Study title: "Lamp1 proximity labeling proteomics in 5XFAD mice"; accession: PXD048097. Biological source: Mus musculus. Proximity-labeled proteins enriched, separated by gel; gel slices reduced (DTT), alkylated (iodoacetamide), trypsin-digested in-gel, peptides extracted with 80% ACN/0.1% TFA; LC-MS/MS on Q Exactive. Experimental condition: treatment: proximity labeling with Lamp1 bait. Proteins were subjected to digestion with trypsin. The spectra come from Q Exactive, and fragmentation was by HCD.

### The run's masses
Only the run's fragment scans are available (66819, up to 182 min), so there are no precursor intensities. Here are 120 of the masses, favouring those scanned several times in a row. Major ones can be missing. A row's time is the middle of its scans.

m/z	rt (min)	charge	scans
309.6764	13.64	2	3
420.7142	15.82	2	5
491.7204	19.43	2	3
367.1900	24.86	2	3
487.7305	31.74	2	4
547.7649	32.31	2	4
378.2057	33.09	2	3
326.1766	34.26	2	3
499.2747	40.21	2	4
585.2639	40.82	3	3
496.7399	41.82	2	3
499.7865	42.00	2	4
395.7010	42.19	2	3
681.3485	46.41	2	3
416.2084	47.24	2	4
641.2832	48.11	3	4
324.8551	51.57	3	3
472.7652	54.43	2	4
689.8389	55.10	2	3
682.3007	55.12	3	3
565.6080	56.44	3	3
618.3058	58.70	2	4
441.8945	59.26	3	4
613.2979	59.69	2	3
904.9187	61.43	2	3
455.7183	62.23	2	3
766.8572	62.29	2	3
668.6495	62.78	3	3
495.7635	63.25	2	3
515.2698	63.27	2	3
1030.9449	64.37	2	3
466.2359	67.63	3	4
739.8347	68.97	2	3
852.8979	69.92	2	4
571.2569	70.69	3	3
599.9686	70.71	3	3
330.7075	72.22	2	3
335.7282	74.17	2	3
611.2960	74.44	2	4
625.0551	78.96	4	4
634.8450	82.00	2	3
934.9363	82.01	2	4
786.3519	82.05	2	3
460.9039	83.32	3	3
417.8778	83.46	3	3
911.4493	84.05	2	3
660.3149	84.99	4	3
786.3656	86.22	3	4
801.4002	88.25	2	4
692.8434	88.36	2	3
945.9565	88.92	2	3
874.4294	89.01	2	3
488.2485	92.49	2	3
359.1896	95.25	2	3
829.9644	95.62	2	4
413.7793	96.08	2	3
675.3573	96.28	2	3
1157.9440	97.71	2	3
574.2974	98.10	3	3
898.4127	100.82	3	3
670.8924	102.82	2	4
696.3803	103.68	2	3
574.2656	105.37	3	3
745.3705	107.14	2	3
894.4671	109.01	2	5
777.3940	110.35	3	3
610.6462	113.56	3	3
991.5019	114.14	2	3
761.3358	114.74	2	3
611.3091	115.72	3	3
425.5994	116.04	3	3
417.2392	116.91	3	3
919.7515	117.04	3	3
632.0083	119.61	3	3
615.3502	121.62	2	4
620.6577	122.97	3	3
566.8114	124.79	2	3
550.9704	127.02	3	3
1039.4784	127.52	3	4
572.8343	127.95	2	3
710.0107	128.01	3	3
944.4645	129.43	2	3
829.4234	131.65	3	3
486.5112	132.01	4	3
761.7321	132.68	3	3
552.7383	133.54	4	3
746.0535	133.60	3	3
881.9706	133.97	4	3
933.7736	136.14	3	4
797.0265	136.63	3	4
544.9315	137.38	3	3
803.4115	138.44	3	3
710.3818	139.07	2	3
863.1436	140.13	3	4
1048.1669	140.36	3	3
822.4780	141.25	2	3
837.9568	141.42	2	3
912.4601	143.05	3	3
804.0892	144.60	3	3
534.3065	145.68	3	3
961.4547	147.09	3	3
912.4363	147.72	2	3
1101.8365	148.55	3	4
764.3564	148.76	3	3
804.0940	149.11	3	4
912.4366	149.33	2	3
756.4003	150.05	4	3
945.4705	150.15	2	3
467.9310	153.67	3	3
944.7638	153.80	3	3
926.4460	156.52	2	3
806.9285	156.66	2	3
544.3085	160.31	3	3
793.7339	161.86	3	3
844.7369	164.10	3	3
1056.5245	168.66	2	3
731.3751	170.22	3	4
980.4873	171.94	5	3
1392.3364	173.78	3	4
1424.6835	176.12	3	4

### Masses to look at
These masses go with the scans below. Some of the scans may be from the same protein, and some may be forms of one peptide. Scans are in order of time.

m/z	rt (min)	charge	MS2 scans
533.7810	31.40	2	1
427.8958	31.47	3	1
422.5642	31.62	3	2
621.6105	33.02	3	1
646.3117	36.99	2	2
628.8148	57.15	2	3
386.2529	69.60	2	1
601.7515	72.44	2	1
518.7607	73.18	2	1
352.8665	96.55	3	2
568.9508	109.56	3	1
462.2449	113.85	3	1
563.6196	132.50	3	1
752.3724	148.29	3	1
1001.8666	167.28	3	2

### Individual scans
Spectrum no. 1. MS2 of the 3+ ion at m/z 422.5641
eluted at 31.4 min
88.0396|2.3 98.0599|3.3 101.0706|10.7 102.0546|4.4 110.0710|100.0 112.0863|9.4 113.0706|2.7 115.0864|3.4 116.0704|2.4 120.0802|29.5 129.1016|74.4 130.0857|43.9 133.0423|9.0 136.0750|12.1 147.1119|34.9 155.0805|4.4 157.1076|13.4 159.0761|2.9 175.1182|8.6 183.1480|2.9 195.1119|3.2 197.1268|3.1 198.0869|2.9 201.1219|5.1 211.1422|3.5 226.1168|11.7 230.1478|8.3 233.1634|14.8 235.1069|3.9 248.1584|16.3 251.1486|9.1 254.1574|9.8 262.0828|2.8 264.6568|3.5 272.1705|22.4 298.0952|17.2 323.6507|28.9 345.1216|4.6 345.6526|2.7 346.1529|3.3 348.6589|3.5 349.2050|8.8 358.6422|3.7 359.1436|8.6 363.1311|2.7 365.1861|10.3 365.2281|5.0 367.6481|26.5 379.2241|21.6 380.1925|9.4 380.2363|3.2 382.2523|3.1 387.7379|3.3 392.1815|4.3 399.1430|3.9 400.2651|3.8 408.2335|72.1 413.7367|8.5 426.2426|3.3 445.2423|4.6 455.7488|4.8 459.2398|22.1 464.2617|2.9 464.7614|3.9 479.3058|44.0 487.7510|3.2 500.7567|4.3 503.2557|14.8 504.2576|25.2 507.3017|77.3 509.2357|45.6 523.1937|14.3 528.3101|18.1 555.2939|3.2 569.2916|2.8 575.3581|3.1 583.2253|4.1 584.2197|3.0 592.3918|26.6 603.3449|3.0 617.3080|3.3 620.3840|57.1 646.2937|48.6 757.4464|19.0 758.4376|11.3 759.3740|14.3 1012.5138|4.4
Call: RPPGVLHC[+57.0215]TTK, 0.99
From: 2',3'-cyclic-nucleotide 3'-phosphodiesterase (Cnp, P16330)
Fragment ions: 110.0710 -> imm(H), 112.0863 -> imm(R-NH3), 116.0704 -> y2-NH3++, 129.1016 -> y1-H2O, 130.0857 -> y1-NH3, 133.0423 -> imm(C(cam)), 147.1119 -> y1, 155.0805 -> internal PG, 195.1119 -> internal PP, 230.1478 -> y2-H2O, 248.1584 -> y2, 251.1486 -> internal LH, 254.1574 -> b2, 262.0828 -> internal C[+57.0215]T, 298.0952 -> internal HC[+57.0215], 323.6507 -> y5++, 345.1216 -> internal C[+57.0215]TT-H2O, 349.2050 -> y3, 363.1311 -> internal C[+57.0215]TT, 379.2241 -> b7++, 380.1925 -> y6++, 380.2363 -> a4, 399.1430 -> internal HC[+57.0215]T, 408.2335 -> b4, 459.2398 -> b8++, 479.3058 -> a5, 500.7567 -> b9-H2O++, 507.3017 -> b5, 509.2357 -> y4, 555.2939 -> y10++, 592.3918 -> a6, 620.3840 -> b6, 646.2937 -> y5, 757.4464 -> b7, 759.3740 -> y6, 1012.5138 -> y9

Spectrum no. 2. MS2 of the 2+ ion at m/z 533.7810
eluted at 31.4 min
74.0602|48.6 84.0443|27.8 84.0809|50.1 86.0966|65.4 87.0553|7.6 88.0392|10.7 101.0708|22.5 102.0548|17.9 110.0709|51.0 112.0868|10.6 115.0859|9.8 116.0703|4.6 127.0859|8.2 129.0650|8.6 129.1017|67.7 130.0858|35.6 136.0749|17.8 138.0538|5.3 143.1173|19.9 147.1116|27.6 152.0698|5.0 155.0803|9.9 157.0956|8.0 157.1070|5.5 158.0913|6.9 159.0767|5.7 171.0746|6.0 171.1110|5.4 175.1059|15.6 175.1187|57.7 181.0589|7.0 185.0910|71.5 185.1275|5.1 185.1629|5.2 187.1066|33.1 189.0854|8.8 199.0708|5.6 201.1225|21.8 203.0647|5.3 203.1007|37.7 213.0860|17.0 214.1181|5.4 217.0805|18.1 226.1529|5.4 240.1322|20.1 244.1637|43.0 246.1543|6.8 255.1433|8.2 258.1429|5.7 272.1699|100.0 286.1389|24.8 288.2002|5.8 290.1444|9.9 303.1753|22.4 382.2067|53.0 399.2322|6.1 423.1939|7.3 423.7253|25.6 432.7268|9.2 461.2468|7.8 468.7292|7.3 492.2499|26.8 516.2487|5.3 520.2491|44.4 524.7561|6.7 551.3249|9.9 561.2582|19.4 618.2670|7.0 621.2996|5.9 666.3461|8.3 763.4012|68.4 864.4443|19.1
Call: TTTPDVAHPK, 0.99
From: Oxidation resistance protein 1 (Oxr1, Q4KMM3)
Fragment ions: 74.0602 -> a1, 84.0809 -> imm(K-NH3), 88.0392 -> imm(D), 110.0709 -> imm(H), 129.1017 -> y1-H2O, 130.0858 -> y1-NH3, 147.1116 -> y1, 175.1059 -> a2, 185.0910 -> b2-H2O, 203.1007 -> b2, 226.1529 -> y2-H2O, 244.1637 -> y2, 286.1389 -> b3-H2O, 382.2067 -> y7++, 423.1939 -> internal DVAH, 423.7253 -> y8-H2O++, 432.7268 -> y8++, 520.2491 -> internal PDVAH, 551.3249 -> y5, 666.3461 -> y6, 763.4012 -> y7, 864.4443 -> y8

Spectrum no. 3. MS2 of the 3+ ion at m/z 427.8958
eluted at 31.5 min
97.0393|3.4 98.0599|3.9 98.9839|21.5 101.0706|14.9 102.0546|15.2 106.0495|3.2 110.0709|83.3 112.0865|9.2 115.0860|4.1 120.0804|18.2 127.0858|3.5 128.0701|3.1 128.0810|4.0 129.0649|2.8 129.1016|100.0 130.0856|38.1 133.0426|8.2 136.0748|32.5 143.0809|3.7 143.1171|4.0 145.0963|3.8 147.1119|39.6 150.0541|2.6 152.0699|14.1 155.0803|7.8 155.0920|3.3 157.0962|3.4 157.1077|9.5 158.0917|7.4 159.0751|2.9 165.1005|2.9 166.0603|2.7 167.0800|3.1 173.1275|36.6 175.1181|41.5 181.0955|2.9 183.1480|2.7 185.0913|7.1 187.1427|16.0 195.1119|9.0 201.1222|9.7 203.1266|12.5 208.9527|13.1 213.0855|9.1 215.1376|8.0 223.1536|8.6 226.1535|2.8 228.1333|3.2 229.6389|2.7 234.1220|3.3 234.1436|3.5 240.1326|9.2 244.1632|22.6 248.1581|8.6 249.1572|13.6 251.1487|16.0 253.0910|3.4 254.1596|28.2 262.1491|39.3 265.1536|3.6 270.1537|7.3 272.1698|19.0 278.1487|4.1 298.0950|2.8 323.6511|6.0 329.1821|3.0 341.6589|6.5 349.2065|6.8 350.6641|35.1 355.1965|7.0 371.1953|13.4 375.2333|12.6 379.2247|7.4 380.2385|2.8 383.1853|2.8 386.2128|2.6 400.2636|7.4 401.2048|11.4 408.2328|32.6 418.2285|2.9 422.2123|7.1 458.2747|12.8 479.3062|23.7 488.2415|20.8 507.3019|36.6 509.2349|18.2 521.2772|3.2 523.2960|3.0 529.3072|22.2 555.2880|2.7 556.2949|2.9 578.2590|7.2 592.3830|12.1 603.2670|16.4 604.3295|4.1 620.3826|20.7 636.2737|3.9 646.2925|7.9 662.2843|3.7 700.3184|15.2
Call: RPPGVLH[+15.9949]C[+57.0215]TTK, 0.45 or RPP[+15.9949]GVLHC[+57.0215]TTK, 0.05
The peaks do not settle the modification site.
From: 2',3'-cyclic-nucleotide 3'-phosphodiesterase (Cnp, P16330), if the peptide is right
Fragment ions for the leading candidate: 110.0709 -> imm(H), 112.0865 -> imm(R-NH3), 129.1016 -> y1-H2O, 130.0856 -> y1-NH3, 133.0426 -> imm(C(cam)), 147.1119 -> y1, 248.1581 -> y2, 254.1596 -> b2, 349.2065 -> y3, 380.2385 -> a4, 408.2328 -> b4, 422.2123 -> prec-NH3+++, 479.3062 -> a5, 507.3019 -> b5, 509.2349 -> y4, 620.3826 -> b6, 662.2843 -> y5

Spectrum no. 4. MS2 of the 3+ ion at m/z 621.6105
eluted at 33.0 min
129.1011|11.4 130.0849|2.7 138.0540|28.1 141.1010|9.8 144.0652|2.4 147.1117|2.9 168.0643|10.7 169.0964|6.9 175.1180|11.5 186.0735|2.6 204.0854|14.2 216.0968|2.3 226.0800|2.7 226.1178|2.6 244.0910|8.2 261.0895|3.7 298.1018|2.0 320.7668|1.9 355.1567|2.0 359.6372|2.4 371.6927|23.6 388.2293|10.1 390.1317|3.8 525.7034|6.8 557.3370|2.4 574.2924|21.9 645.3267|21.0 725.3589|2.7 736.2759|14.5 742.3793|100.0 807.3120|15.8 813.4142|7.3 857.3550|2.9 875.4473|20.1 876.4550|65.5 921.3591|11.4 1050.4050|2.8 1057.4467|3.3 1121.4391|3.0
Call: KM[+15.9949]DESEANEAPAGEAAAR, 0.99
From: Oxidation resistance protein 1 (Oxr1, Q4KMM3)
Fragment ions: 141.1010 -> internal AP-CO, 169.0964 -> internal AP, 175.1180 -> y1, 216.0968 -> internal NE-CO, 226.0800 -> internal NE-H2O, 226.1178 -> internal PAG, 244.0910 -> internal NE, 355.1567 -> internal PAGE, 359.6372 -> b6-H2O++, 371.6927 -> y8++, 388.2293 -> y4, 525.7034 -> b9++, 574.2924 -> y6, 645.3267 -> y7, 725.3589 -> y8-NH3, 736.2759 -> b6, 742.3793 -> y8, 807.3120 -> b7, 813.4142 -> y9, 857.3550 -> b8-CH4SO, 921.3591 -> b8, 1050.4050 -> b9, 1121.4391 -> b10

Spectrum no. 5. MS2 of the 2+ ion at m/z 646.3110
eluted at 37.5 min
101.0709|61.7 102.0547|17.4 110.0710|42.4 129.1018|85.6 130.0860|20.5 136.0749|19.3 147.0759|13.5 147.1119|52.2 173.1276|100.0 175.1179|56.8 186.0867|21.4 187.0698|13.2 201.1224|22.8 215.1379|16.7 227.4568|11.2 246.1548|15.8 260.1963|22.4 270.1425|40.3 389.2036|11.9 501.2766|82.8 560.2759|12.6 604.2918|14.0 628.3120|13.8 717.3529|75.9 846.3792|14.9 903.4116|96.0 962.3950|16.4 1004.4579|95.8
Call: unassigned

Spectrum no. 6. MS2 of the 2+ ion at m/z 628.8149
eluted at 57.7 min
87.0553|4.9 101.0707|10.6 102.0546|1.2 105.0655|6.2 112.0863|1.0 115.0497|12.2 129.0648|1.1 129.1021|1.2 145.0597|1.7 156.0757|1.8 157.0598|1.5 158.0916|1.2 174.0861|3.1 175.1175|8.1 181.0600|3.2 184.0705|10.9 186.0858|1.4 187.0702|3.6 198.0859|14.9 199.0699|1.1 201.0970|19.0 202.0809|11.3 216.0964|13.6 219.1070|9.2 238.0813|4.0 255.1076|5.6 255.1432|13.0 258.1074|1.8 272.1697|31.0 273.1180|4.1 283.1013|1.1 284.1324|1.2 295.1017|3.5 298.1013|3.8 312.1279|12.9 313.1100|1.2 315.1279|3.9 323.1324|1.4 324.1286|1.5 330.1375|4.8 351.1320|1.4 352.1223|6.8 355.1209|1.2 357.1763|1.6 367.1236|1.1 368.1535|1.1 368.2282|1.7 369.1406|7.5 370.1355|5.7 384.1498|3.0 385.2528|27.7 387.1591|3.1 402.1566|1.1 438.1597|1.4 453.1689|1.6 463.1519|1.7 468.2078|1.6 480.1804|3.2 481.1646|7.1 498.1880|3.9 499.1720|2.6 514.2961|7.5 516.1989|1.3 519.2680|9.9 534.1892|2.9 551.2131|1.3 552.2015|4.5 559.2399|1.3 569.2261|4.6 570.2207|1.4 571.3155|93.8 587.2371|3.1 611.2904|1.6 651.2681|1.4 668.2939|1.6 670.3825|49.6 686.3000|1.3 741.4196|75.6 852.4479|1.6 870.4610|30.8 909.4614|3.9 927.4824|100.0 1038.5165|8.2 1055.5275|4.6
Call: GGSQGEAVGELPR, 0.99
From: 2',3'-cyclic-nucleotide 3'-phosphodiesterase (Cnp, P16330)
Fragment ions: 87.0553 -> a2, 101.0707 -> imm(Q), 102.0546 -> imm(E), 112.0863 -> imm(R-NH3), 115.0497 -> b2, 145.0597 -> internal GS, 158.0916 -> y1-NH3, 174.0861 -> a3, 175.1175 -> y1, 184.0705 -> b3-H2O, 186.0858 -> internal QG, 187.0702 -> internal GE, 198.0859 -> internal SQ-H2O, 202.0809 -> b3, 216.0964 -> internal SQ, 255.1076 -> internal GSQ-H2O, 255.1432 -> y2-NH3, 258.1074 -> internal GEA, 272.1697 -> y2, 273.1180 -> internal GSQ, 312.1279 -> b4-H2O, 313.1100 -> b4-NH3, 315.1279 -> internal QGE, 330.1375 -> b4, 357.1763 -> internal GEAV, 368.2282 -> y3-NH3, 370.1355 -> b5-NH3, 385.2528 -> y3, 387.1591 -> b5, 402.1566 -> internal SQGE, 498.1880 -> b6-H2O, 499.1720 -> b6-NH3, 514.2961 -> y4, 516.1989 -> b6, 519.2680 -> y10-H2O++, 559.2399 -> a7, 569.2261 -> b7-H2O, 571.3155 -> y5, 587.2371 -> b7, 668.2939 -> b8-H2O, 670.3825 -> y6, 686.3000 -> b8, 741.4196 -> y7, 852.4479 -> y8-H2O, 870.4610 -> y8, 927.4824 -> y9, 1038.5165 -> y10-NH3

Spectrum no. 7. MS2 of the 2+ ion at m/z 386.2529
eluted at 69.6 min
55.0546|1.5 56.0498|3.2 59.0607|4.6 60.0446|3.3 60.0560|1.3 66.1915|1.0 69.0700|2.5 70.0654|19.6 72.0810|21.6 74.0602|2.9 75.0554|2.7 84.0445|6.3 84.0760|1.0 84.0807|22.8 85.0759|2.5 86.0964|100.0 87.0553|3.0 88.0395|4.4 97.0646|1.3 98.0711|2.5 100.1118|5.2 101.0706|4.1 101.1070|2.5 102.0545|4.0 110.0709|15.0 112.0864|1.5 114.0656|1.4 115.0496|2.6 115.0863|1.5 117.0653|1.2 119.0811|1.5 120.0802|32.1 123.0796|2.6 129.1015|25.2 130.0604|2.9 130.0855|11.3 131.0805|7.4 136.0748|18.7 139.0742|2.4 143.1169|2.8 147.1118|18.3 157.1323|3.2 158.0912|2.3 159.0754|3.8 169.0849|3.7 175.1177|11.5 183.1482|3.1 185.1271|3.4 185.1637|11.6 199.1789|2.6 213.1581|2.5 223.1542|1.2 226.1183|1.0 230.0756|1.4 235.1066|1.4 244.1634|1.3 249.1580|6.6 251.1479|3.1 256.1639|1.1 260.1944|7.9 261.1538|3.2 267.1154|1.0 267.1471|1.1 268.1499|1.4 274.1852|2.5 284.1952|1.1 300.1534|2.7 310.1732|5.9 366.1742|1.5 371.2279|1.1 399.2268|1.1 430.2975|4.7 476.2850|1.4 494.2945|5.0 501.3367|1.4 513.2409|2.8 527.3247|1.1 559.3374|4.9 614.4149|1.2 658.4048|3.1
Call: IVEGILK, 0.90
From: Elongin-B (Elob, P62869)
Fragment ions: 72.0810 -> imm(V), 84.0445 -> imm(E-H2O), 84.0807 -> imm(K-NH3), 86.0964 -> imm(L/I), 101.1070 -> imm(K), 102.0545 -> imm(E), 129.1015 -> y1-H2O, 130.0855 -> y1-NH3, 147.1118 -> y1, 185.1637 -> a2, 213.1581 -> b2, 260.1944 -> y2, 284.1952 -> internal GIL, 300.1534 -> internal EGI, 371.2279 -> a4, 399.2268 -> b4, 430.2975 -> y4, 494.2945 -> b5-H2O, 559.3374 -> y5, 658.4048 -> y6

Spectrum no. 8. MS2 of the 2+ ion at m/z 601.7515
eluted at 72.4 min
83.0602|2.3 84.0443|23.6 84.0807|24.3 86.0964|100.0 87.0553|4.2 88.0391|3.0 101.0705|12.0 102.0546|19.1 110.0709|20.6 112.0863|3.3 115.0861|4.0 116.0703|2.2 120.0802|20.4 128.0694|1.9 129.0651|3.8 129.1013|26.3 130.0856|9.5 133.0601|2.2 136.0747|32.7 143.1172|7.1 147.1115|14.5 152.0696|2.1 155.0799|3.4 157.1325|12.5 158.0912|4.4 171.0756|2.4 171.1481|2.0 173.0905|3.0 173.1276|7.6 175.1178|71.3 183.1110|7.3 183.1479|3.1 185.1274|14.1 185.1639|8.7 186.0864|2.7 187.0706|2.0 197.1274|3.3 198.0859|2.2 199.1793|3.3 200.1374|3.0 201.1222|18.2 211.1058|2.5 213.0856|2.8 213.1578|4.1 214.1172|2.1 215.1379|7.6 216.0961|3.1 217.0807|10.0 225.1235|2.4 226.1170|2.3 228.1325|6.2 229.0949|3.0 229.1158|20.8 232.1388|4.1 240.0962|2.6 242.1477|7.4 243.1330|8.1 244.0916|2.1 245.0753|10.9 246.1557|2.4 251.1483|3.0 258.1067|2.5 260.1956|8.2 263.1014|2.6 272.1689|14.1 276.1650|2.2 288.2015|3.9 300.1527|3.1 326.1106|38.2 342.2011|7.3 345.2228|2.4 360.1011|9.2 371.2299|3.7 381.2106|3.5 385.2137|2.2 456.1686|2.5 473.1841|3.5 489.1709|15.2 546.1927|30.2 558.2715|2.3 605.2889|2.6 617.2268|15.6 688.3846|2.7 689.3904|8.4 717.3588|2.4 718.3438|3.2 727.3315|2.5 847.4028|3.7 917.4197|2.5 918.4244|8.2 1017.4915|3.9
Call: LDEDLAGYC[+47.9847]R, 0.90
From: 2',3'-cyclic-nucleotide 3'-phosphodiesterase (Cnp, P16330)
Fragment ions: 84.0443 -> imm(E-H2O), 86.0964 -> imm(L/I), 88.0391 -> imm(D), 101.0705 -> internal AG-CO, 102.0546 -> imm(E), 112.0863 -> imm(R-NH3), 129.0651 -> internal AG, 136.0747 -> imm(Y), 157.1325 -> internal LA-CO, 158.0912 -> y1-NH3, 175.1178 -> y1, 185.1274 -> internal LA, 201.1222 -> a2, 211.1058 -> b2-H2O, 217.0807 -> internal DE-CO, 229.1158 -> b2, 242.1477 -> internal LAG, 245.0753 -> internal DE, 300.1527 -> internal DLA, 326.1106 -> y2, 360.1011 -> internal DED, 473.1841 -> b4, 489.1709 -> y3, 546.1927 -> y4, 617.2268 -> y5

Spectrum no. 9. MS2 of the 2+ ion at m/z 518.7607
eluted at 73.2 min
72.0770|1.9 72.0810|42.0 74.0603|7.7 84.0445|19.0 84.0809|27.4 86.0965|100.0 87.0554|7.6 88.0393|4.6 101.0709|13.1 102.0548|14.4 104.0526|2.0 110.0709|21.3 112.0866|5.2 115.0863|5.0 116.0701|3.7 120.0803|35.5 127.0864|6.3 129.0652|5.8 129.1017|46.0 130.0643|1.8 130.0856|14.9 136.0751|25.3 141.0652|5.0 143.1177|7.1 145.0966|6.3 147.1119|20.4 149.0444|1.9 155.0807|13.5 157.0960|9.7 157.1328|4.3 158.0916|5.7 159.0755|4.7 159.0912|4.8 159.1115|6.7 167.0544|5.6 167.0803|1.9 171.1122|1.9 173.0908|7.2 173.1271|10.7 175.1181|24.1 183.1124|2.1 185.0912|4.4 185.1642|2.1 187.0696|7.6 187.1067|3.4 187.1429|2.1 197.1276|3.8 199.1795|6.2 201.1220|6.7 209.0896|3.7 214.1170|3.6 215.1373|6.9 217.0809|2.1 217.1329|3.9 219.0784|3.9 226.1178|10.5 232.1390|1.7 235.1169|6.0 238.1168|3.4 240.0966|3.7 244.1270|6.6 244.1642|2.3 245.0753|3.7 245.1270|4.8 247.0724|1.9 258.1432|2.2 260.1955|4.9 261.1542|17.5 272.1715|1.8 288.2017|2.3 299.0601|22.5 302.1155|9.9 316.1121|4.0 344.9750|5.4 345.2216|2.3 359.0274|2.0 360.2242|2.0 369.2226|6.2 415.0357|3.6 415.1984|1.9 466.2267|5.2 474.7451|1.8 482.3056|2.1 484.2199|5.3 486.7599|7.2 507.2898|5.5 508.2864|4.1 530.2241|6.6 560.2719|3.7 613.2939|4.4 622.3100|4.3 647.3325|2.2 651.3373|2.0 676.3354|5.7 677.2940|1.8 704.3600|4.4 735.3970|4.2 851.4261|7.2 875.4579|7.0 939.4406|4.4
Call: PGM[+15.9949]LDFVNK, 0.99
From: Enoyl-CoA delta isomerase 2 (Eci2, Q9WUR2)
Fragment ions: 72.0810 -> imm(V), 84.0809 -> imm(K-NH3), 86.0965 -> imm(L/I), 87.0554 -> imm(N), 88.0393 -> imm(D), 104.0526 -> imm(M), 120.0803 -> imm(F), 127.0864 -> a2, 129.1017 -> y1-H2O, 130.0856 -> y1-NH3, 147.1119 -> y1, 155.0807 -> b2, 238.1168 -> b3-CH4SO, 244.1270 -> y2-NH3, 261.1542 -> y2, 302.1155 -> b3, 360.2242 -> y3, 415.1984 -> b4, 466.2267 -> b5-CH4SO, 486.7599 -> prec-CH4SO++, 507.2898 -> y4, 530.2241 -> b5, 613.2939 -> b6-CH4SO, 622.3100 -> y5, 677.2940 -> b6, 735.3970 -> y6, 875.4579 -> y8-CH4SO

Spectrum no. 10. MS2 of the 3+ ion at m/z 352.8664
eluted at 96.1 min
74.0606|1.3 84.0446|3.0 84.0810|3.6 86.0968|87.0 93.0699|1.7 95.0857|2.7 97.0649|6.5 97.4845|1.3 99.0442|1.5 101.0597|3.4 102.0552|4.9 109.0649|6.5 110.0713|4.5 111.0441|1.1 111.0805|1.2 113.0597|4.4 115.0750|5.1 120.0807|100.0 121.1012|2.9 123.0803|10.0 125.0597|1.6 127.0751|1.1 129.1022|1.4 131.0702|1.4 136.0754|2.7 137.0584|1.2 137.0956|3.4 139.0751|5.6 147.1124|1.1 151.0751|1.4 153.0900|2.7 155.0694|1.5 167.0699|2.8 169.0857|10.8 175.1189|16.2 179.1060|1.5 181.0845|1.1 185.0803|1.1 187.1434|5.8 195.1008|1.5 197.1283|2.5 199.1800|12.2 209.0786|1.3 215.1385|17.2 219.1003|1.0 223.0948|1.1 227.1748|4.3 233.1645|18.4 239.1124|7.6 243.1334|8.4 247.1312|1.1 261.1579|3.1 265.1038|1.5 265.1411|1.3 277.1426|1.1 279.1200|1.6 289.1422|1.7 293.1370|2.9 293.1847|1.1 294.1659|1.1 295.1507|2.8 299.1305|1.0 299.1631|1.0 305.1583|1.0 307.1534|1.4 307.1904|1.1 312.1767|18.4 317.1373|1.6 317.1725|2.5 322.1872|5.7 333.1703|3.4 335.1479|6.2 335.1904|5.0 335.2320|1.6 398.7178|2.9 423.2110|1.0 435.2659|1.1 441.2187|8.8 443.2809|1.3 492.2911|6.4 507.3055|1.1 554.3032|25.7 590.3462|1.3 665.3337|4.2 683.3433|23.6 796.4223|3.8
Call: FLLELEHR, 0.99
From: Ephexin-1 (Ngef, Q8CHT1)
Fragment ions: 84.0446 -> imm(E-H2O), 86.0968 -> imm(L/I), 102.0552 -> imm(E), 110.0713 -> imm(H), 120.0807 -> imm(F), 175.1189 -> y1, 199.1800 -> internal LL-CO, 215.1385 -> internal LE-CO, 227.1748 -> internal LL, 233.1645 -> a2, 243.1334 -> internal LE, 261.1579 -> b2, 294.1659 -> y2-H2O, 295.1507 -> y2-NH3, 312.1767 -> y2, 333.1703 -> y5-H2O++, 398.7178 -> y6++, 423.2110 -> y3-H2O, 441.2187 -> y3, 554.3032 -> y4, 665.3337 -> y5-H2O, 683.3433 -> y5, 796.4223 -> y6

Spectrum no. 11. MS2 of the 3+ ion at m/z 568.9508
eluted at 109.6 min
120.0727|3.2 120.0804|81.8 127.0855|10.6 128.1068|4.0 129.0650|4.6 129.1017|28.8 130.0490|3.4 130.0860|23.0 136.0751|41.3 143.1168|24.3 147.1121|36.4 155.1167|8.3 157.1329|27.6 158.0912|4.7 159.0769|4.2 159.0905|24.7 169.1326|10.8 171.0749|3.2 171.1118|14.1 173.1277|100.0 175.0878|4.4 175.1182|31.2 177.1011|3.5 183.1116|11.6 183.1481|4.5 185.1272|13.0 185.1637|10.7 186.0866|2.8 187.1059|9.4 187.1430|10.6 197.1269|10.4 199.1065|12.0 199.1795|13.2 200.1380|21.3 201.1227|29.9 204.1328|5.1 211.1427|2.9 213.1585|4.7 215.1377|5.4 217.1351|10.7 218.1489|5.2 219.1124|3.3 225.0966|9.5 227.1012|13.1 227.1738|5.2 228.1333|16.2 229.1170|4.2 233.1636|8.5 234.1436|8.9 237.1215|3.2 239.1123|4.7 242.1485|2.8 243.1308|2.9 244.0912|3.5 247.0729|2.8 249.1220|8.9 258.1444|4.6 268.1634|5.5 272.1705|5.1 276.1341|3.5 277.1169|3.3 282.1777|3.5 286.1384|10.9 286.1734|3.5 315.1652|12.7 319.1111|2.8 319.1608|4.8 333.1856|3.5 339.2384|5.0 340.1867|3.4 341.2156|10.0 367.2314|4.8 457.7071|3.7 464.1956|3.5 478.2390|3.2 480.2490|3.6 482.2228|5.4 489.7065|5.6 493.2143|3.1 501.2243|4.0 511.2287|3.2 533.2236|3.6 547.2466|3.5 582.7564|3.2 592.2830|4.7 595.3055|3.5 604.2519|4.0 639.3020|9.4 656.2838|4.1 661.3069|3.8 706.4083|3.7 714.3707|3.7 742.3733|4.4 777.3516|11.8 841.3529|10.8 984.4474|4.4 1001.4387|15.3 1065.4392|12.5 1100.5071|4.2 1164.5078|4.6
Call: SLNLLVSHFM[+15.9949]ENER, 0.99
From: Ephexin-1 (Ngef, Q8CHT1)
Fragment ions: 120.0804 -> imm(F), 158.0912 -> y1-NH3, 173.1277 -> a2, 175.1182 -> y1, 183.1116 -> b2-H2O, 201.1227 -> b2, 315.1652 -> b3, 341.2156 -> internal LNL, 457.7071 -> y7-CH4SO++, 489.7065 -> y7++, 501.2243 -> y8-CH4SO++, 533.2236 -> y8++, 547.2466 -> y4, 582.7564 -> y9++, 639.3020 -> y10++, 777.3516 -> y6-CH4SO, 841.3529 -> y6, 1001.4387 -> y8-CH4SO, 1065.4392 -> y8, 1100.5071 -> y9-CH4SO, 1164.5078 -> y9

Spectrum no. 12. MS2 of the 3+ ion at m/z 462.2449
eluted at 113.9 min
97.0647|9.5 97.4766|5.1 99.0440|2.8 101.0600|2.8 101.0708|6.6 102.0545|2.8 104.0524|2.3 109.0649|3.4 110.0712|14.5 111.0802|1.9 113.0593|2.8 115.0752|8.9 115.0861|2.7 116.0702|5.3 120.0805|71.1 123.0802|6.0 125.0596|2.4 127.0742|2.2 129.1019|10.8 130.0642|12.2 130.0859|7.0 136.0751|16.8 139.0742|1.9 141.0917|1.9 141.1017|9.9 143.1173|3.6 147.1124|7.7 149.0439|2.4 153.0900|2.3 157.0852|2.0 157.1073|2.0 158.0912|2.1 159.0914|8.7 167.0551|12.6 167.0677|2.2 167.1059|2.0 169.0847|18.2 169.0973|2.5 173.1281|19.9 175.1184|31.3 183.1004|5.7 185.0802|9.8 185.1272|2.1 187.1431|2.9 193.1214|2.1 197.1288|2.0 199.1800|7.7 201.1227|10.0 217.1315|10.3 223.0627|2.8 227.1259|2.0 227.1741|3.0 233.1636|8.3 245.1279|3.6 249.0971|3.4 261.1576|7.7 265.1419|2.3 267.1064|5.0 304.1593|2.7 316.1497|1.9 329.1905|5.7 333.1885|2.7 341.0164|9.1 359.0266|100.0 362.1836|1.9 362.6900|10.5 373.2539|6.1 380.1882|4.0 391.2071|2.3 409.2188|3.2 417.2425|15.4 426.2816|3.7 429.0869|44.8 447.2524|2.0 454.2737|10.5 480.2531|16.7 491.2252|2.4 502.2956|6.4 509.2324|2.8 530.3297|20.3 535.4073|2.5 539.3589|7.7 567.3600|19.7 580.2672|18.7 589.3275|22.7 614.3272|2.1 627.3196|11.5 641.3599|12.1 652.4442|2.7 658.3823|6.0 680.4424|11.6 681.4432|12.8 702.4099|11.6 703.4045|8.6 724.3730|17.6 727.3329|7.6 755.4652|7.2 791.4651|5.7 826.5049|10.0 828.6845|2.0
Call: EHLEAFQLLER, 0.99
From: Tyrosine 3-monooxygenase (Th, P24529)
Fragment ions: 101.0708 -> imm(Q), 102.0545 -> a1, 110.0712 -> imm(H), 120.0805 -> imm(F), 157.1073 -> y1-H2O, 158.0912 -> y1-NH3, 175.1184 -> y1, 249.0971 -> b2-H2O, 267.1064 -> b2, 304.1593 -> y2, 362.1836 -> b3-H2O, 380.1882 -> b3, 417.2425 -> y3, 491.2252 -> b4-H2O, 502.2956 -> internal FQLL, 509.2324 -> b4, 530.3297 -> y4, 580.2672 -> b5, 641.3599 -> y5-NH3, 658.3823 -> y5, 727.3329 -> b6

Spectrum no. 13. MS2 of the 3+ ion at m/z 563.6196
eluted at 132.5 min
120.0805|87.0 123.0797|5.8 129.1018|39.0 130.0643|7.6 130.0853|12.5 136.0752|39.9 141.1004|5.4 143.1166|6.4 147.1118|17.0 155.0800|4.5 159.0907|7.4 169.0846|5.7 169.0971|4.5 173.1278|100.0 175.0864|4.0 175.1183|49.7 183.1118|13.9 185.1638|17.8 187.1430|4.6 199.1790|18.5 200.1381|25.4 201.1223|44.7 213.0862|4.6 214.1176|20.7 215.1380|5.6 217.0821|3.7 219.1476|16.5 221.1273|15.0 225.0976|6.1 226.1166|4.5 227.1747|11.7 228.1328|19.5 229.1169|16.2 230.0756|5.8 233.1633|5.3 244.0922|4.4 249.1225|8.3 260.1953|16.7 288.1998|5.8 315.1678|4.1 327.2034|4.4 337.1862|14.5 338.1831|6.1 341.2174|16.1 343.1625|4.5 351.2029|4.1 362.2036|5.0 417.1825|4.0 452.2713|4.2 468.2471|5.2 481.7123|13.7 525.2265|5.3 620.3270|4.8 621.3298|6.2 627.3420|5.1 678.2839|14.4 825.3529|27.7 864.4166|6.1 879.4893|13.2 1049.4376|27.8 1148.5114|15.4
Relative to scan 11, the neutral mass is about 15.99 Da lighter. Shared peaks include scan 11's b2, b3 and y1. Moved by the same mass, divided by the ion's charge: scan 11's y6 to 825.3529, y7++ to 481.7123, y8 to 1049.4376, y8++ to 525.2265, y9 to 1148.5114.
Call: SLNLLVSHFMENER, 0.99
From: Ephexin-1 (Ngef, Q8CHT1)
Fragment ions: 120.0805 -> imm(F), 173.1278 -> a2, 175.1183 -> y1, 183.1118 -> b2-H2O, 199.1790 -> internal LL-CO, 200.1381 -> internal LN-CO, 201.1223 -> b2, 225.0976 -> internal SH, 227.1747 -> internal LL, 228.1328 -> internal LN, 244.0922 -> internal EN, 315.1678 -> b3, 341.2174 -> internal LNL, 481.7123 -> y7++, 525.2265 -> y8++, 678.2839 -> y5, 825.3529 -> y6, 1049.4376 -> y8, 1148.5114 -> y9

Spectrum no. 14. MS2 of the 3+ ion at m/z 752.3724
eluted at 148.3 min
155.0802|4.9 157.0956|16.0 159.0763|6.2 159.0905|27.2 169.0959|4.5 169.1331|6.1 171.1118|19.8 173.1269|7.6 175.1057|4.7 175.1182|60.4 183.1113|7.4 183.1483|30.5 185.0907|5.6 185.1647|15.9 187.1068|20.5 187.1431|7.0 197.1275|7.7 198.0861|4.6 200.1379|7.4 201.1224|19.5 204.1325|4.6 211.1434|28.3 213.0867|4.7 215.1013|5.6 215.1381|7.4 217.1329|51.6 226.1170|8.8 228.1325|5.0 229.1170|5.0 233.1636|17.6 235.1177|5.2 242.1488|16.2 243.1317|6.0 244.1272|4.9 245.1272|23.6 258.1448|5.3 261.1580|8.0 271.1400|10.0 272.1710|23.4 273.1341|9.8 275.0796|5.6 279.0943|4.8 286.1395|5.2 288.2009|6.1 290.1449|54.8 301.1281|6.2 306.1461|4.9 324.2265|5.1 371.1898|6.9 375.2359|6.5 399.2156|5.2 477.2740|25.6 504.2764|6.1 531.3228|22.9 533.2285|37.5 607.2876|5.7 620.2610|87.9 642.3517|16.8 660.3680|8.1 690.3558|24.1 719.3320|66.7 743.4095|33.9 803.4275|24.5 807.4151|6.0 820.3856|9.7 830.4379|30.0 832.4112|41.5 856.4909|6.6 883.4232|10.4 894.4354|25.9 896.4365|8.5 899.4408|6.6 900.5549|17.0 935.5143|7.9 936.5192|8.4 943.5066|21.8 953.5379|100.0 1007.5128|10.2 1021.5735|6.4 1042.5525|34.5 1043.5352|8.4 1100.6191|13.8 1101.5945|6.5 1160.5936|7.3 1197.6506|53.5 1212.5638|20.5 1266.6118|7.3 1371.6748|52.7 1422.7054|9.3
Call: unidentified

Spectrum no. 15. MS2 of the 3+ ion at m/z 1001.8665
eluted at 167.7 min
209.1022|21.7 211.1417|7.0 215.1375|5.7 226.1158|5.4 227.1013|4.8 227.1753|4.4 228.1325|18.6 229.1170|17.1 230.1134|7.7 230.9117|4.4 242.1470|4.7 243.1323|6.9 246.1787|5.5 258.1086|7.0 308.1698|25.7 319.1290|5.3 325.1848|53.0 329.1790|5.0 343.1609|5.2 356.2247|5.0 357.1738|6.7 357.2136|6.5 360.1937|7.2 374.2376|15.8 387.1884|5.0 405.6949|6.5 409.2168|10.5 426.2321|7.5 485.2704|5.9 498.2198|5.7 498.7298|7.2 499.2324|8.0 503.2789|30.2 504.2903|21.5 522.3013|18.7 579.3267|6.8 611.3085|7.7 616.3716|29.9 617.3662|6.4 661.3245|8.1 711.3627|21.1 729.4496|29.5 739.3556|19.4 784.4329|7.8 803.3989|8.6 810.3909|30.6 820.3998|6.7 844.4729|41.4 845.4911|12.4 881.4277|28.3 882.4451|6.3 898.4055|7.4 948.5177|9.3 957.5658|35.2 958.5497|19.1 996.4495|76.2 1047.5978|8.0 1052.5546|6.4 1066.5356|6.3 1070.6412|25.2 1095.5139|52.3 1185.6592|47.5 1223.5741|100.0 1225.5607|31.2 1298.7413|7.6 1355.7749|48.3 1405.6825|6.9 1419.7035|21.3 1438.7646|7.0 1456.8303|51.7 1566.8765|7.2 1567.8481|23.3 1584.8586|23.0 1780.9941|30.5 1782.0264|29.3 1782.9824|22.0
Call: AHVTLGC[+57.0215]AADVQPVQTGLDLLDILQ[+0.9840]QVK, 0.98
From: 2',3'-cyclic-nucleotide 3'-phosphodiesterase (Cnp, P16330)
Fragment ions: 209.1022 -> b2, 215.1375 -> internal TL, 226.1158 -> internal QP, 227.1753 -> internal LL, 228.1325 -> internal VQ, 229.1170 -> internal LD, 230.1134 -> internal QT, 243.1323 -> internal LQ[+0.9840], 246.1787 -> y2, 258.1086 -> internal Q[+0.9840]Q, 308.1698 -> b3, 325.1848 -> internal VQP, 329.1790 -> internal VQT, 343.1609 -> internal DVQ, 356.2247 -> y3-H2O, 357.1738 -> internal Q[+0.9840]QV, 357.2136 -> y3-NH3, 374.2376 -> y3, 387.1884 -> internal TGLD, 405.6949 -> b8++, 409.2168 -> b4, 426.2321 -> internal PVQT, 485.2704 -> y4-H2O, 498.7298 -> b10++, 499.2324 -> b10++ iso1, 503.2789 -> y4, 504.2903 -> b5-H2O, 522.3013 -> b5, 579.3267 -> b6, 616.3716 -> y5, 729.4496 -> y6, 739.3556 -> b7, 784.4329 -> y14-NH3++, 810.3909 -> b8, 844.4729 -> y7, 881.4277 -> b9, 957.5658 -> y8, 996.4495 -> b10, 1070.6412 -> y9, 1095.5139 -> b11, 1185.6592 -> y10, 1223.5741 -> b12, 1298.7413 -> y11, 1355.7749 -> y12, 1419.7035 -> b14, 1456.8303 -> y13, 1566.8765 -> y14-H2O, 1567.8481 -> y14-NH3, 1584.8586 -> y14, 1780.9941 -> y16

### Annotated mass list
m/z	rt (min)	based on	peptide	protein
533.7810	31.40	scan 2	TTTPDVAHPK	Oxr1
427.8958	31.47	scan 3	RPPGVLH[+15.9949]C[+57.0215]TTK (only a guess)	Cnp, if the peptide is right
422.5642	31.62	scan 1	RPPGVLHC[+57.0215]TTK	Cnp
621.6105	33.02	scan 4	KM[+15.9949]DESEANEAPAGEAAAR	Oxr1
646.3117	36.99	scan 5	unassigned	-
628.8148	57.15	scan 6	GGSQGEAVGELPR	Cnp
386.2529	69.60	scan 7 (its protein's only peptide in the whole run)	IVEGILK	Elob (rests on one peptide)
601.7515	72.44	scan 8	LDEDLAGYC[+47.9847]R	Cnp
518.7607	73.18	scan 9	PGM[+15.9949]LDFVNK	Eci2
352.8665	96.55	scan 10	FLLELEHR	Ngef
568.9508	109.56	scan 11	SLNLLVSHFM[+15.9949]ENER	Ngef
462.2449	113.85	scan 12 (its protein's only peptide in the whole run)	EHLEAFQLLER	Th (rests on one peptide)
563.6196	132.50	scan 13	SLNLLVSHFMENER	Ngef
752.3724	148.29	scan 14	unassigned	-
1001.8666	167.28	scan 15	AHVTLGC[+57.0215]AADVQPVQTGLDLLDILQ[+0.9840]QVK	Cnp

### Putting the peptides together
- Scans 1, 6, 8 and 15: 4 peptides of 2',3'-cyclic-nucleotide 3'-phosphodiesterase (Cnp, P16330). These scans cover residues 103-112, 244-254 and 328-368 of its 420 residues. Scan 3 may belong here too.
- Scans 2 and 4: 2 peptides of Oxidation resistance protein 1 (Oxr1, Q4KMM3). These scans cover residues 174-183 and 625-642 of its 866 residues.
- Scans 10, 11 and 13: 2 peptides of Ephexin-1 (Ngef, Q8CHT1). These scans cover residues 291-304 and 331-338 of its 710 residues.